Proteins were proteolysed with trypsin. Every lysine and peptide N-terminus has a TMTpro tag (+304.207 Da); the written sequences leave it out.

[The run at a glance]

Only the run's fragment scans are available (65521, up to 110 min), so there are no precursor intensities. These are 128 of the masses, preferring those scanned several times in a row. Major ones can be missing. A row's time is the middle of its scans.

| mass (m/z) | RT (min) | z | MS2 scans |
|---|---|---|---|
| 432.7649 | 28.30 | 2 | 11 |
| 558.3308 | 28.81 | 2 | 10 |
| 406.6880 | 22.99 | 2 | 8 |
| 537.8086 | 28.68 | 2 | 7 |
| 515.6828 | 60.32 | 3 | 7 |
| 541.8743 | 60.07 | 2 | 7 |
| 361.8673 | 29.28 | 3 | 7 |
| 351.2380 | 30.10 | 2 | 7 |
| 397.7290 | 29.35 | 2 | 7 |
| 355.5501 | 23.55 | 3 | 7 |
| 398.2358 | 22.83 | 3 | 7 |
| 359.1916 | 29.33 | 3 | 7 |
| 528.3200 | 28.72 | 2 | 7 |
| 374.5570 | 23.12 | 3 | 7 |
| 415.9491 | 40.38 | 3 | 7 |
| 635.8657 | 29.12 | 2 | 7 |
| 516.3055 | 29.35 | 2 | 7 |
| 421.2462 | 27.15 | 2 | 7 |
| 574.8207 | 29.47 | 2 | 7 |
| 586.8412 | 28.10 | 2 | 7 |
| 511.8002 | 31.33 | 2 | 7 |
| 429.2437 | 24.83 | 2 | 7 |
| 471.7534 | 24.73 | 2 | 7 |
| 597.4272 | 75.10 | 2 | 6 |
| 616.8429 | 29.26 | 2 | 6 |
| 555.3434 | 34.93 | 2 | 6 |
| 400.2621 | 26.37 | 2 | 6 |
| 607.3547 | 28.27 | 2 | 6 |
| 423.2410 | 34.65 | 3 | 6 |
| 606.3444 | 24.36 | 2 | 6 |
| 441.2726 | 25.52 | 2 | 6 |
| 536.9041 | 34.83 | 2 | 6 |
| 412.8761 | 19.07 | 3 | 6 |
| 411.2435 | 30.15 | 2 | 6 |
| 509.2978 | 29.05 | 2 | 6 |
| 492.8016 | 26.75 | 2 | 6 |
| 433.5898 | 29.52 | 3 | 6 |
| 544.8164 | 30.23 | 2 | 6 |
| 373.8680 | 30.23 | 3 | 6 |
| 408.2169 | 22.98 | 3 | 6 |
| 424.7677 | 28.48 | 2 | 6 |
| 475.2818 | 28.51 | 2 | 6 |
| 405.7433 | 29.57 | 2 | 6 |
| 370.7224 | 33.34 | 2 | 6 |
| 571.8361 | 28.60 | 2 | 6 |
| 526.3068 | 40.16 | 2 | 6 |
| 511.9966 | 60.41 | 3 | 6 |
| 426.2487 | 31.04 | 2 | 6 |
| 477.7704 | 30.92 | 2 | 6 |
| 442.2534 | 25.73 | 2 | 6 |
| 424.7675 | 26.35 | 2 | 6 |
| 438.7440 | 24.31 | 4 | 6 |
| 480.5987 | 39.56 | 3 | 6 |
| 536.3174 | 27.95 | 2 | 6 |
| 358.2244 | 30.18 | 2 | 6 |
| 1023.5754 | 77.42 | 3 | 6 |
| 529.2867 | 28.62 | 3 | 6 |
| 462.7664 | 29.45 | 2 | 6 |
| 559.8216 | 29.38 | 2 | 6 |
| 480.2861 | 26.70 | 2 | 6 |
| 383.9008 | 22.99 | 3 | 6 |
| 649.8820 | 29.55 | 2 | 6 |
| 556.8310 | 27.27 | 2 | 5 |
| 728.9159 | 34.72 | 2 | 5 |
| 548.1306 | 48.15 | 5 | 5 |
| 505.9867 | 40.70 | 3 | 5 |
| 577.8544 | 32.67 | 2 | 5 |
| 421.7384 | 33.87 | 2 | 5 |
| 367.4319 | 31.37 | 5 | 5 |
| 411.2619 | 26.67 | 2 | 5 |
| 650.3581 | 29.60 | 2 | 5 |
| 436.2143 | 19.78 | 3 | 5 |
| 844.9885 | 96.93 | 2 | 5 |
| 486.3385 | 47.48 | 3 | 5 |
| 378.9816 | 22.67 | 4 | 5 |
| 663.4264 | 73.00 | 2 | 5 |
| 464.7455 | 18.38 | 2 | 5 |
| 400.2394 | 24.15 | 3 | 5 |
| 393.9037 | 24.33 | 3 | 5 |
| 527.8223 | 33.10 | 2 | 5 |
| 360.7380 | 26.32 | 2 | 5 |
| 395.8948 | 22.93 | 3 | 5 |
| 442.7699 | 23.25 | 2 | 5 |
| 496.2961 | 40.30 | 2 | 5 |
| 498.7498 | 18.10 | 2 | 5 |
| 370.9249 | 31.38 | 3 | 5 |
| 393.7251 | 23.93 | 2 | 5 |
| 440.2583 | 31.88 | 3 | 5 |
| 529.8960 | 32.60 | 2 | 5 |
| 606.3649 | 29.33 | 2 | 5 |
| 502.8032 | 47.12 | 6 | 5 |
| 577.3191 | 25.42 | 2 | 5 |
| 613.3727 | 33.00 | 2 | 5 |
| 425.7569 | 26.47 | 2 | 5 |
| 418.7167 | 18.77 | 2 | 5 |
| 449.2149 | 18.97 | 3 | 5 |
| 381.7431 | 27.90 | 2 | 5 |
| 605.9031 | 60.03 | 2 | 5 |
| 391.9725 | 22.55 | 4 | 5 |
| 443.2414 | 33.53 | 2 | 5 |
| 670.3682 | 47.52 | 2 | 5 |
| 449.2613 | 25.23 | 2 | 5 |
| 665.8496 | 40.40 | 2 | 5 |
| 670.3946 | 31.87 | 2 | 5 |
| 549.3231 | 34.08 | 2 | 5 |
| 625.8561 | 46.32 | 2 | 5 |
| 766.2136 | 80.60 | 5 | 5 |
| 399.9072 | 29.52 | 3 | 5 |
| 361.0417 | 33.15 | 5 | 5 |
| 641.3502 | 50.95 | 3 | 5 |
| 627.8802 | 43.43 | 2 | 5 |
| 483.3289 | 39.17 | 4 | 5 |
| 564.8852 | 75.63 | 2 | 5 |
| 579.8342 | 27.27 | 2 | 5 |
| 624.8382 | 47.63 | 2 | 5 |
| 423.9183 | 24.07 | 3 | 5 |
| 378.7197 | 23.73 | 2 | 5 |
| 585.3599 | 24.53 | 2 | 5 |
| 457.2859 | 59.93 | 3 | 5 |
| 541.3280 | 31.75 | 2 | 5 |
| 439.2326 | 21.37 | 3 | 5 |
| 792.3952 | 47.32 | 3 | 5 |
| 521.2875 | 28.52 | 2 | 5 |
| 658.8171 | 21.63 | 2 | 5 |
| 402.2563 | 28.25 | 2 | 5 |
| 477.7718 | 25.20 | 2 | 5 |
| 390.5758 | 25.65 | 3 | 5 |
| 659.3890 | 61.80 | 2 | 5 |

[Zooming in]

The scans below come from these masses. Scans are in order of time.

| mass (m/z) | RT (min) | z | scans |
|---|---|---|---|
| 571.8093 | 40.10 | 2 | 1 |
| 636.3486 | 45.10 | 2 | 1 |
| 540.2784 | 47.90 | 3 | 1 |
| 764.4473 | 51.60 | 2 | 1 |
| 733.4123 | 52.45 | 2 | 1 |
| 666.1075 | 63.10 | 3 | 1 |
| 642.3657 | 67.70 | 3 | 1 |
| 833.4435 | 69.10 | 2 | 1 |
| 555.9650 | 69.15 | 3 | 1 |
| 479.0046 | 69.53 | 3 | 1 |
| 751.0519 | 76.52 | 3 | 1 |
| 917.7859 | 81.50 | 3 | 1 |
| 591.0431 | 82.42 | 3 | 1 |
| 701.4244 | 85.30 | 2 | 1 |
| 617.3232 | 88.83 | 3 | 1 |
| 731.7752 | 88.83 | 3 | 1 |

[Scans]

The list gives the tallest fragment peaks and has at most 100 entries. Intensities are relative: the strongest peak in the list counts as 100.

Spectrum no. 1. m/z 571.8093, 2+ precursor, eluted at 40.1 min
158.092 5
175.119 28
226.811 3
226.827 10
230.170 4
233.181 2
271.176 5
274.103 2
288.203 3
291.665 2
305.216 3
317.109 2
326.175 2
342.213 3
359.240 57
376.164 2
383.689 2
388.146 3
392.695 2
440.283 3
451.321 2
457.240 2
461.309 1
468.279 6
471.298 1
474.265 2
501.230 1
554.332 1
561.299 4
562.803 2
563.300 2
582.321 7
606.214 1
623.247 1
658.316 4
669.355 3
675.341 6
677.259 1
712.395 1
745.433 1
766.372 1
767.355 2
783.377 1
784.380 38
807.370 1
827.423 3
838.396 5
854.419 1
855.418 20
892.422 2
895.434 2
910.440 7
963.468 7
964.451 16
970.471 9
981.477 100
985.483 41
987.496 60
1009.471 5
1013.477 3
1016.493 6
Annotated peaks: y1 175.12, y2 288.20, y3 359.24, y4 474.27, y5 561.30, y6 675.34, b1 468.28, b2 582.32, b3 669.36, b4 784.38, b5 855.42, y1-NH3 158.09, y2-NH3 271.18, y3-NH3 342.21, y4-NH3 457.24, y6-NH3 658.32, b4-H2O 766.37, b4-NH3 767.36, b5-NH3 838.40, a1 440.28, a5 827.42, precursor-H2O 2+ 562.80, precursor-NH3 2+ 563.30, internal-SDA 274.10, internal-NSD 317.11, internal-NSDA 388.15, cleaved tag 305.22
Candidate peptides:
1) YNSDALR	99%

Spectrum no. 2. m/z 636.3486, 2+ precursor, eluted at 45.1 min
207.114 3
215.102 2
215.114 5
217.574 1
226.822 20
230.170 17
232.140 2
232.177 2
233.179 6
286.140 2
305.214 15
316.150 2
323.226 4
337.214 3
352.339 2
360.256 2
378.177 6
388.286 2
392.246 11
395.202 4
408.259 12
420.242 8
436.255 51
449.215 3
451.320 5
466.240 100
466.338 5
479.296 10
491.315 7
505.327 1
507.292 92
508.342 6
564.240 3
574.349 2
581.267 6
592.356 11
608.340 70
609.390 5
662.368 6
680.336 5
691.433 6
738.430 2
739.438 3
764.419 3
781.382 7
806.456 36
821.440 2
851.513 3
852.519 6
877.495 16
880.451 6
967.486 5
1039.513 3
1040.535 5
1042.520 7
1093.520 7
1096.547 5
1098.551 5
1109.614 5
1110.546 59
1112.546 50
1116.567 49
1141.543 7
Annotated peaks: y2 232.14, y3 395.20, y4 466.24, y5 581.27, y6 680.34, y7 781.38, y8 880.45, b1 392.25, b2 491.32, b3 592.36, b4 691.43, b5 806.46, b6 877.50, y2-NH3 215.11, y3-NH3 378.18, y4-NH3 449.22, y5-NH3 564.24, b3-H2O 574.35, internal-VDA 286.14, internal-TVD 316.15, cleaved tag 305.21
Candidate peptides:
1) SVTVDAYGR	99%

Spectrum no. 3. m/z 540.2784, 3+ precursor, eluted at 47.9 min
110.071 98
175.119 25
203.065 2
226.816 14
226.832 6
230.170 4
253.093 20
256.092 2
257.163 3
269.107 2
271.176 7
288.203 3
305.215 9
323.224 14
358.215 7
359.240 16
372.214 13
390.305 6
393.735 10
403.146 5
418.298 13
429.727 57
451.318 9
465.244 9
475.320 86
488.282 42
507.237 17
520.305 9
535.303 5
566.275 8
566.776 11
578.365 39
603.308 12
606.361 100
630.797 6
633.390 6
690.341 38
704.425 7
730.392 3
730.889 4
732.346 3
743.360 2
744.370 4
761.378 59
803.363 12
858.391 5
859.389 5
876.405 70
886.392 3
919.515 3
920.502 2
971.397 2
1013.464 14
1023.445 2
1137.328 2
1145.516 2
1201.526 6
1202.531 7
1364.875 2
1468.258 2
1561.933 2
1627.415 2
Annotated peaks: y1 175.12, y2 288.20, y3 359.24, y4 488.28, y5 603.31, y6 690.34, y7 761.38, y8 876.41, y9 1013.46, y9 2+ 507.24, y11 1201.53, b1 418.30, b2 475.32, b3 606.36, b4 2+ 372.21, b5 2+ 429.73, b6 2+ 465.24, b8 2+ 566.28, b9 2+ 630.80, y2-NH3 271.18, y8-H2O 858.39, a1 390.31, a3 578.37, internal-SD 203.07, internal-HD 253.09, internal-MH 269.11, internal-ASDE 403.15, Imm-H 110.07, cleaved tag 305.22, b8 2+ iso1 566.78, y8-H2O iso1 859.39, y11 iso1 1202.53
Candidate peptides:
1) LGMHDASDEALR	99%

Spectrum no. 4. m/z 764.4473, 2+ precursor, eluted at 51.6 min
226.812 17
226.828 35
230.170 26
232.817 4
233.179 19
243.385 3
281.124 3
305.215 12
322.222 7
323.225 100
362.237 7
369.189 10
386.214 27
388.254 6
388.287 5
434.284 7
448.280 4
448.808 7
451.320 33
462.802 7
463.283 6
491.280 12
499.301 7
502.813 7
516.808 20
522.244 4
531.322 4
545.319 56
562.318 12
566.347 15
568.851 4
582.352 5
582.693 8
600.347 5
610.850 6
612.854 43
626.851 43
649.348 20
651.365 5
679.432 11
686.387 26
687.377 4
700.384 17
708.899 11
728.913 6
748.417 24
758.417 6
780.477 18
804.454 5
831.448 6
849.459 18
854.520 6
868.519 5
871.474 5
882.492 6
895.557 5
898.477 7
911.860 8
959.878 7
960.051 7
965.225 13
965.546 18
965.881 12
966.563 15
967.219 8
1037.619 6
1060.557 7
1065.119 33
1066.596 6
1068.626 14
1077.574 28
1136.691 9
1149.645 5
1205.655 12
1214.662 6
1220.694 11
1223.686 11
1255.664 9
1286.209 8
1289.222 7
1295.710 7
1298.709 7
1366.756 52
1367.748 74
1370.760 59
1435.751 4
Annotated peaks: y1 451.32, y2 566.35, y3 679.43, y4 780.48, y7 1037.62, b1 362.24, b2 491.28, b3 562.32, b4 649.35, b5 748.42, b6 849.46, b8 1077.57, b6-H2O 831.45, a2 463.28, cleaved tag 305.22
Candidate peptides:
1) GEASVTIDK	99%

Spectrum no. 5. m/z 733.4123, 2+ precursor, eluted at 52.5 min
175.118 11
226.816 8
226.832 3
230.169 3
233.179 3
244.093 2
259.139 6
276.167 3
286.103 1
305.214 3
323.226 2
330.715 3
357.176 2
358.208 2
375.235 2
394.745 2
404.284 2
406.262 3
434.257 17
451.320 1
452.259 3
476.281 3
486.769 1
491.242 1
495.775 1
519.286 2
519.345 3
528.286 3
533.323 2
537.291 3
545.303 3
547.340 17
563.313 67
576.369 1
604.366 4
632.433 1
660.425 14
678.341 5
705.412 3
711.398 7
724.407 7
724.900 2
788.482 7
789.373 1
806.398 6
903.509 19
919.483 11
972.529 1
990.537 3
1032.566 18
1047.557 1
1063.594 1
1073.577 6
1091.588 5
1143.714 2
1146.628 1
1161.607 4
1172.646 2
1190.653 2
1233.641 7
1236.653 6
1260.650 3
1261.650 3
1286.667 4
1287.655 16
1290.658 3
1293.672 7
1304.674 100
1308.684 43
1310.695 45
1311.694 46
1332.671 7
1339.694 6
Annotated peaks: y1 175.12, y2 276.17, y3 375.24, y4 476.28, y5 563.31, y6 678.34, y7 806.40, y8 919.48, y9 1032.57, b1 434.26, b2 547.34, b3 660.43, b4 788.48, b5 903.51, b6 990.54, b7 1091.59, b8 1190.65, y2-NH3 259.14, y3-NH3 358.21, y5-H2O 545.30, y7-NH3 789.37, b6-H2O 972.53, b7-H2O 1073.58, b8-H2O 1172.65, a1 406.26, a2 519.35, a3 632.43, a7 1063.59, precursor-H2O 2+ 724.41, precursor-NH3 2+ 724.90, internal-QD 244.09, internal-LQD 357.18, cleaved tag 305.21
Candidate peptides:
1) EILQDSTVTR	99%

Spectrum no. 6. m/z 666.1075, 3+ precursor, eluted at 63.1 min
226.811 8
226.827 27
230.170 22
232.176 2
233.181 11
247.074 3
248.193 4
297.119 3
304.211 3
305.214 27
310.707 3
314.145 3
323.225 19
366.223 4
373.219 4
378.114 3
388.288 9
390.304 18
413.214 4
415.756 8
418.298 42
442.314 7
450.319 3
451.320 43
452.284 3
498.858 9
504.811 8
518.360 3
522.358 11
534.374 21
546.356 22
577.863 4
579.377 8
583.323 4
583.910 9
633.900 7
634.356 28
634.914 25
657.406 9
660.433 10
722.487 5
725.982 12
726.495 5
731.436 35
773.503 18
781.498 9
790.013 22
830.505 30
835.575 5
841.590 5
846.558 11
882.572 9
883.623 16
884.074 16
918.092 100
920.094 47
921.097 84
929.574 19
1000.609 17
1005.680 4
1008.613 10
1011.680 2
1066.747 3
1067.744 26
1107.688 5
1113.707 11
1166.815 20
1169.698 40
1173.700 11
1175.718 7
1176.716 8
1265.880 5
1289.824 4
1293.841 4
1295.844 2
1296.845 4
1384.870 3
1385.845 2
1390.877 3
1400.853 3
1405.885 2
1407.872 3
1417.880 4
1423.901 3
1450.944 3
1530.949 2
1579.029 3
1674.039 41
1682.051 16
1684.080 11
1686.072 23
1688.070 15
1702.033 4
Annotated peaks: y1 451.32, y2 883.62, y2 2+ 442.31, y3 2+ 498.86, y4 1067.74, y4 2+ 534.37, y5 1166.82, y5 2+ 583.91, y6 1265.88, y8 2+ 725.98, y9 1579.03, y9 2+ 790.01, b1 418.30, b2 546.36, b4 731.44, b5 830.51, b6 929.57, b7 1000.61, b8 1113.71, b9 2+ 773.50, y9-NH3 2+ 781.50, a1 390.30, a2 518.36, precursor-NH3 3+ 660.43, internal-QGQ 314.15, internal-QGQV 413.21, cleaved tag 305.21
Candidate peptides:
1) IQGQVVALKK	99%

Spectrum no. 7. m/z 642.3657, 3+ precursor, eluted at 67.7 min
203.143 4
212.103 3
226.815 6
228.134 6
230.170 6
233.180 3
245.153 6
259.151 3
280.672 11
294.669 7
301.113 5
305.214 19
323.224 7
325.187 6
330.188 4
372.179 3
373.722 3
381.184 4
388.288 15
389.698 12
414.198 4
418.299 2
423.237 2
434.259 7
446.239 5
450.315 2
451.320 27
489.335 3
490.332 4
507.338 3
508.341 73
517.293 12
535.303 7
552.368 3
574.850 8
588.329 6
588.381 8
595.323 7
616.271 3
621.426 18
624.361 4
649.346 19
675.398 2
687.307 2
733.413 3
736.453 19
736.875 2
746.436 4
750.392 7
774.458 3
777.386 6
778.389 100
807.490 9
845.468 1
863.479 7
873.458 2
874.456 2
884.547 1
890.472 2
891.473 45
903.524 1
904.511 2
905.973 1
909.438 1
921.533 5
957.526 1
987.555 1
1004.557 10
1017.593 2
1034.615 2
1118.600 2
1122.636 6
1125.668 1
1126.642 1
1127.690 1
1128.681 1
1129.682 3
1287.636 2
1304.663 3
Annotated peaks: y1 451.32, y2 508.34, y3 621.43, y4 736.45, y5 807.49, y6 921.53, y7 1034.62, b1 434.26, b2 535.30, b3 649.35, b4 778.39, b5 891.47, b6 1004.56, b7 1118.60, b9 1304.66, y2-H2O 490.33, y6-H2O 903.52, y6-NH3 904.51, y7-NH3 1017.59, y8-H2O 1129.68, b2-H2O 517.29, b5-H2O 873.46, b9-NH3 1287.64, a4 750.39, a5 863.48, internal-LN 228.13, internal-NAD 301.11, internal-LNAD 414.20, cleaved tag 305.21
Candidate peptides:
1) ETNEILNADLGK	99%

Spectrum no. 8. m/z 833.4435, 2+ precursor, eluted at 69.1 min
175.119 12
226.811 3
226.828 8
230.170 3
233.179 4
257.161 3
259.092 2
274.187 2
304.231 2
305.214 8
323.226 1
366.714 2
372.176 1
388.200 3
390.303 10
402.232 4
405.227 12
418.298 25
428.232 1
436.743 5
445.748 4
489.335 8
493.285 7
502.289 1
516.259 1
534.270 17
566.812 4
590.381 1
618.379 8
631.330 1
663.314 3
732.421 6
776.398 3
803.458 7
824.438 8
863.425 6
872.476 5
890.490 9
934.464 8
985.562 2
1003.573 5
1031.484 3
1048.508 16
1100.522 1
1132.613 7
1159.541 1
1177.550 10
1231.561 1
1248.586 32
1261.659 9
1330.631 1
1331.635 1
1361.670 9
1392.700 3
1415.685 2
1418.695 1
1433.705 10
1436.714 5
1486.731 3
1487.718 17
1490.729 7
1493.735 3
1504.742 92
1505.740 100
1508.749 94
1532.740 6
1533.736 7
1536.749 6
Annotated peaks: y1 175.12, y2 274.19, y3 405.23, y4 534.27, y5 663.31, y6 776.40, y7 863.43, y8 934.46, y9 1048.51, y10 1177.55, y11 1248.59, b1 418.30, b2 489.34, b3 618.38, b4 732.42, b5 803.46, b6 890.49, b7 1003.57, b8 1132.61, b9 1261.66, b10 1392.70, y2-NH3 257.16, y3-NH3 388.20, y4-H2O 516.26, y9-NH3 1031.48, y10-H2O 1159.54, y11-NH3 1231.56, b6-H2O 872.48, b7-H2O 985.56, a1 390.30, a3 590.38, precursor-H2O 2+ 824.44, internal-LEE 372.18, cleaved tag 305.21
Candidate peptides:
1) LAENASLEEMVR	99%

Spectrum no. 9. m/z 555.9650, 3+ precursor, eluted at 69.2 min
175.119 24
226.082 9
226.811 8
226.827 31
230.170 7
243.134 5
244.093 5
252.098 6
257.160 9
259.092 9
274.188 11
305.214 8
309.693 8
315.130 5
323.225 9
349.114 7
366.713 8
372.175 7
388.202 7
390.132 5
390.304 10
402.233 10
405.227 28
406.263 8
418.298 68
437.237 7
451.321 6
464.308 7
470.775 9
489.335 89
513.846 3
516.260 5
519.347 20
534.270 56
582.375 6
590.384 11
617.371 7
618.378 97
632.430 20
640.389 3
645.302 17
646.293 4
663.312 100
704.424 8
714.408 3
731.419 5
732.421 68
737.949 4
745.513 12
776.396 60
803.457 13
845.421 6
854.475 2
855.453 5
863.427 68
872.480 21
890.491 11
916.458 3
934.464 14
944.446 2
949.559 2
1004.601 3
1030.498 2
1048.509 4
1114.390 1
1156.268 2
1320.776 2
The same neutral mass as scan 8, at another charge and at about the same time. The peaks in common include scan 8's y2, y3, y4, y5, y6, y7, y8 and y9.
Annotated peaks: y1 175.12, y2 274.19, y3 405.23, y4 534.27, y5 663.31, y6 776.40, y7 863.43, y8 934.46, y9 1048.51, b1 418.30, b2 489.34, b3 618.38, b4 732.42, b5 803.46, b6 890.49, y2-NH3 257.16, y3-NH3 388.20, y4-H2O 516.26, y5-H2O 645.30, y7-H2O 845.42, y8-H2O 916.46, y9-H2O 1030.50, b4-H2O 714.41, b6-H2O 872.48, a1 390.30, a3 590.38, a4 704.42, internal-EN-H2O 226.08, internal-LE 243.13, internal-EN 244.09, internal-EE 259.09, internal-AEN 315.13, internal-LEE 372.18, internal-EEM 390.13, cleaved tag 305.21
Candidate peptides:
1) LAENASLEEMVR	99%

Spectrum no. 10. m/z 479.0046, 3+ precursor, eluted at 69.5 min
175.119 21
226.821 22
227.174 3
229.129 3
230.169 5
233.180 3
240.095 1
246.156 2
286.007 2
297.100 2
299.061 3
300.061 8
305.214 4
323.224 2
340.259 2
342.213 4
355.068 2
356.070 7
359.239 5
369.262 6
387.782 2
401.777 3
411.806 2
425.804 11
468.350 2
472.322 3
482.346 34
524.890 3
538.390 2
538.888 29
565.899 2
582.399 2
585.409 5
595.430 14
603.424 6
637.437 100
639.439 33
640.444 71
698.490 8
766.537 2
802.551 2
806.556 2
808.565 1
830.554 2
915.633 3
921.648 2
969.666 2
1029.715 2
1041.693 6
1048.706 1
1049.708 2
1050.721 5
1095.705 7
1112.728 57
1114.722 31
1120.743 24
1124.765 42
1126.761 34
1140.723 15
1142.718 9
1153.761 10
Annotated peaks: y1 175.12, y2 246.16, y3 359.24, y4 472.32, y5 585.41, y6 698.49, b1 2+ 369.26, b2 2+ 425.80, b3 2+ 482.35, b4 2+ 538.89, b5 2+ 595.43, y2-NH3 229.13, y3-NH3 342.21, internal-LLI 340.26, cleaved tag 305.21
Candidate peptides:
1) KLLILAR	99%

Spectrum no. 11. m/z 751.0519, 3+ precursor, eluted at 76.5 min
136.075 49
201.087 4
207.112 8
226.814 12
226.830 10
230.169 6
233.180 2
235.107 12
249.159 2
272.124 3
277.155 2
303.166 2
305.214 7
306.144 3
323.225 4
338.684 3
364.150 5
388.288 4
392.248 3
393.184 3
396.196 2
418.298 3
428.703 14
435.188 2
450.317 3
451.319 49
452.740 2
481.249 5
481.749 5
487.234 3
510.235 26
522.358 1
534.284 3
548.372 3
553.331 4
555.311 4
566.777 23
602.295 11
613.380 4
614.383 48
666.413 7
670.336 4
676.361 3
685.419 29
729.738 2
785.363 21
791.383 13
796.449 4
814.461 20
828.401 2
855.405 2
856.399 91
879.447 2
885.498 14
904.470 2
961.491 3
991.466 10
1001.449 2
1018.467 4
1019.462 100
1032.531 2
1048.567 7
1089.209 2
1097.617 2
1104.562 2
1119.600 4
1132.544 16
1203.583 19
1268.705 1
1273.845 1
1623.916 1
Annotated peaks: y1 451.32, y2 614.38, y3 685.42, y4 814.46, y5 885.50, y6 1048.57, y7 1119.60, b1 392.25, b2 555.31, b3 670.34, b4 785.36, b5 856.40, b6 1019.46, b7 1132.54, b8 1203.58, y4-H2O 796.45, b6-H2O 1001.45, a5 828.40, a6 991.47, internal-AE 201.09, internal-AY-CO 207.11, internal-AY 235.11, internal-YI-CO 249.16, internal-AEA 272.12, internal-YI 277.16, internal-AYA 306.14, internal-YAE 364.15, internal-AYAE 435.19, Imm-Y 136.08, cleaved tag 305.21
Candidate peptides:
1) SYDDAYIAYAEAYK	99%

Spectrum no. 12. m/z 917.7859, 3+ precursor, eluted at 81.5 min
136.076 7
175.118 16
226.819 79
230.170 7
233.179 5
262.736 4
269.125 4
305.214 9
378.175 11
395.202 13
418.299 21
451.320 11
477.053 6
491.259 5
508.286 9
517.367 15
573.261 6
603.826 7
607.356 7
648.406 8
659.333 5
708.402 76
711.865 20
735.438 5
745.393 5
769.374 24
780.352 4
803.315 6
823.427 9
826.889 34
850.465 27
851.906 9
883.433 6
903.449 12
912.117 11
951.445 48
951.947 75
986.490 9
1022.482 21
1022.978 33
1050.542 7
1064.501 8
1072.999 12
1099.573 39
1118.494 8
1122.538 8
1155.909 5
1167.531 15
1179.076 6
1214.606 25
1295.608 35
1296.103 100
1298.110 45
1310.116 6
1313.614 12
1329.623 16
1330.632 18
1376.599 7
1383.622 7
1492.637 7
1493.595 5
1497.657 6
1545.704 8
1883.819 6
Annotated peaks: y1 175.12, y3 395.20, y4 508.29, y5 607.36, y6 708.40, y7 823.43, y8 986.49, y9 1099.57, y10 1214.61, y11 1329.62, y13 1545.70, y16 2+ 951.45, y20 2+ 1167.53, b1 418.30, b2 517.37, b3 648.41, b4 735.44, b5 850.47, b7 1050.54, b8 2+ 603.83, b10 2+ 711.87, b11 2+ 769.37, b12 2+ 826.89, b13 2+ 883.43, b15 2+ 1022.48, b16 2+ 1073.00, b17 2+ 1122.54, b18 2+ 1179.08, y3-NH3 378.18, y4-NH3 491.26, precursor-NH3 3+ 912.12, Imm-Y 136.08, cleaved tag 305.21, y16 2+ iso1 951.95, b15 2+ iso1 1022.98, y11 iso1 1330.63
Candidate peptides:
1) IVMSDAERTDDDLYDTVIGYR	99%

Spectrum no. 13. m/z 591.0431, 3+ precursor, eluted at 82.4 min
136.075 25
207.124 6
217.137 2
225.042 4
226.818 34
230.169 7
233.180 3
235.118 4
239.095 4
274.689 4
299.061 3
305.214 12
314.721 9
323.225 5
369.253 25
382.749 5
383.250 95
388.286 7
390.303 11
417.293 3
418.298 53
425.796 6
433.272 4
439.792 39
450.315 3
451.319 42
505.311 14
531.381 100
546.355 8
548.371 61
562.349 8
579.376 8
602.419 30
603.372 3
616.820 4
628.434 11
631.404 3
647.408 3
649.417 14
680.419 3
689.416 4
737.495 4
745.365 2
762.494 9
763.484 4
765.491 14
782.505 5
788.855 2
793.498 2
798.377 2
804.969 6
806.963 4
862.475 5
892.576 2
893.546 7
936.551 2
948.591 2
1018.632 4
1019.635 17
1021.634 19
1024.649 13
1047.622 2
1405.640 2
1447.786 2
Annotated peaks: y1 451.32, y2 548.37, y2 2+ 274.69, y3 649.42, y5 893.55, b1 418.30, b2 531.38, b3 628.43, b4 765.49, b4 2+ 383.25, b5 2+ 439.79, b6 2+ 505.31, y3-H2O 631.40, b8-H2O 2+ 603.37, a1 390.30, a4 737.50, internal-PH-CO 207.12, internal-PH 235.12, cleaved tag 305.21
Candidate peptides:
1) LLPHLMLTPK	99%

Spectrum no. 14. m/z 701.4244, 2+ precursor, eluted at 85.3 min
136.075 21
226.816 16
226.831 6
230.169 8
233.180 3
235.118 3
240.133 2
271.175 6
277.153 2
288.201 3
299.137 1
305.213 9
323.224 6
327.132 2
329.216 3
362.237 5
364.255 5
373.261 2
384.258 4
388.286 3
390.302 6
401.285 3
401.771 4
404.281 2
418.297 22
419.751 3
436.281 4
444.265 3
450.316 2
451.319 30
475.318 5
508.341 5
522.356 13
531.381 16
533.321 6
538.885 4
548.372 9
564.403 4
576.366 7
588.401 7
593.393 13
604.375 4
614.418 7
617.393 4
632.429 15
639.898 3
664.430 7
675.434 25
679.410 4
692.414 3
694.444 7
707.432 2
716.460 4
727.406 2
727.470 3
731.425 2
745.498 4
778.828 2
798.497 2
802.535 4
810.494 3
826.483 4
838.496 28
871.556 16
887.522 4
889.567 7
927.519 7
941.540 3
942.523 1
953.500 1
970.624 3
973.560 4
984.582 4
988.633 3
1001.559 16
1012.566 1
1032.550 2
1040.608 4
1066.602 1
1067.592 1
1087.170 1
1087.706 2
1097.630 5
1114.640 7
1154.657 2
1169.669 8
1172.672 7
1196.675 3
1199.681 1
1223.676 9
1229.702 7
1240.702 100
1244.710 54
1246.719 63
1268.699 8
Annotated peaks: y2 288.20, y3 401.29, y5 727.41, y6 826.48, y7 927.52, y8 1040.61, b1 362.24, b2 475.32, b3 576.37, b4 675.43, b5 838.50, b6 1001.56, b7 1114.64, y2-NH3 271.18, y3-NH3 384.26, a3 548.37, a6 973.56, precursor-H2O 2+ 692.41, Imm-Y 136.08, cleaved tag 305.21
Candidate peptides:
1) GLTVYYLLR	99%

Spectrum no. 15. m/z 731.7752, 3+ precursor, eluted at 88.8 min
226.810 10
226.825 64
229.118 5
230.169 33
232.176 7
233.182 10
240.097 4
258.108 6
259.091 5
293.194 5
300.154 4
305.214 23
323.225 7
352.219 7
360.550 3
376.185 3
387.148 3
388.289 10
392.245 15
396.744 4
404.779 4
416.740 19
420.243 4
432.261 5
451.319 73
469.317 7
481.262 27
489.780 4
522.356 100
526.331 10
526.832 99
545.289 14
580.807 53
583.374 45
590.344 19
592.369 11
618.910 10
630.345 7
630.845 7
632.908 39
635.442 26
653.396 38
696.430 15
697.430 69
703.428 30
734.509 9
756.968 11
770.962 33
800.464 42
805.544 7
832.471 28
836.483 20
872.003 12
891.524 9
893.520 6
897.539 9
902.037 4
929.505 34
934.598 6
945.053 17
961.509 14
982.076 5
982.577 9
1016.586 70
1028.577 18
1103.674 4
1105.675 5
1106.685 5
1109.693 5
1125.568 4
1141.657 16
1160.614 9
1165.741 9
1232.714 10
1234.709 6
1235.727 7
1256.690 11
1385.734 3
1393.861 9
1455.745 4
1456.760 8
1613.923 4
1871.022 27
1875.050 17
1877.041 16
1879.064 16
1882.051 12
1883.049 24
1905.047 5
Annotated peaks: y1 451.32, y2 522.36, y3 653.40, y4 800.46, y5 929.51, y6 1028.58, y7 1141.66, y8 1256.69, b1 392.25, b3 2+ 469.32, b4 2+ 526.83, b5 1165.74, b5 2+ 583.37, b6 2+ 632.91, b7 1393.86, b7 2+ 697.43, b8 2+ 770.96, b9 2+ 836.48, b10 2+ 872.00, internal-DL 229.12, internal-VEF 376.19, cleaved tag 305.21
Candidate peptides:
1) SLKDLVEFMAK	99%

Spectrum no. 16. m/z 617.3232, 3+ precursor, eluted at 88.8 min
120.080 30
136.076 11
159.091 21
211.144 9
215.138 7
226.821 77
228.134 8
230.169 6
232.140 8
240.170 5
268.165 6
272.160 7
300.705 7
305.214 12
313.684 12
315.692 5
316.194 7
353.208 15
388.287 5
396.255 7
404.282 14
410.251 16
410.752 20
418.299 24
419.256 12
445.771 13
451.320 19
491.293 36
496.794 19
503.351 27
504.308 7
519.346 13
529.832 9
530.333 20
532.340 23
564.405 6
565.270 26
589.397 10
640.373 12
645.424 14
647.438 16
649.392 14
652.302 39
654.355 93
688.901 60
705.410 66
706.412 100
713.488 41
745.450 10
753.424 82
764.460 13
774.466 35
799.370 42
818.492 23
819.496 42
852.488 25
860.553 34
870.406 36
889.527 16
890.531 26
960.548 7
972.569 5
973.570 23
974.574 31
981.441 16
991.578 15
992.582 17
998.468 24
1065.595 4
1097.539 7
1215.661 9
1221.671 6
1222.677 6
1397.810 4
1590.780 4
Annotated peaks: y2 232.14, y5 565.27, y6 652.30, y7 799.37, y8 870.41, y9 998.47, y10 1097.54, b1 491.29, b2 654.36, b3 753.42, b4 852.49, y9-NH3 981.44, Imm-F 120.08, Imm-Y 136.08, Imm-W 159.09, cleaved tag 305.21
Candidate peptides:
1) WYVVQAFSGFEGR	99%

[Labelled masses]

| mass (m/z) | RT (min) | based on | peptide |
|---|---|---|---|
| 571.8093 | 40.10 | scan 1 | YNSDALR |
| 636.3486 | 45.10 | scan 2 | SVTVDAYGR |
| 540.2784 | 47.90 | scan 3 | LGMHDASDEALR |
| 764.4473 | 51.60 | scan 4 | GEASVTIDK |
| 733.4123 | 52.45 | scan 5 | EILQDSTVTR |
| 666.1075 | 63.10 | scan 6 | IQGQVVALKK |
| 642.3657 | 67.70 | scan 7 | ETNEILNADLGK |
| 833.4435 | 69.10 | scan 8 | LAENASLEEMVR |
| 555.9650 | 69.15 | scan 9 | LAENASLEEMVR |
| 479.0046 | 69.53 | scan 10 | KLLILAR |
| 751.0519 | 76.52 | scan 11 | SYDDAYIAYAEAYK |
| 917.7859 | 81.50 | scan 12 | IVMSDAERTDDDLYDTVIGYR |
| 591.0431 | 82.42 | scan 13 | LLPHLMLTPK |
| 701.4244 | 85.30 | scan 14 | GLTVYYLLR |
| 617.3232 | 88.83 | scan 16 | WYVVQAFSGFEGR |
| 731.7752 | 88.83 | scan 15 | SLKDLVEFMAK |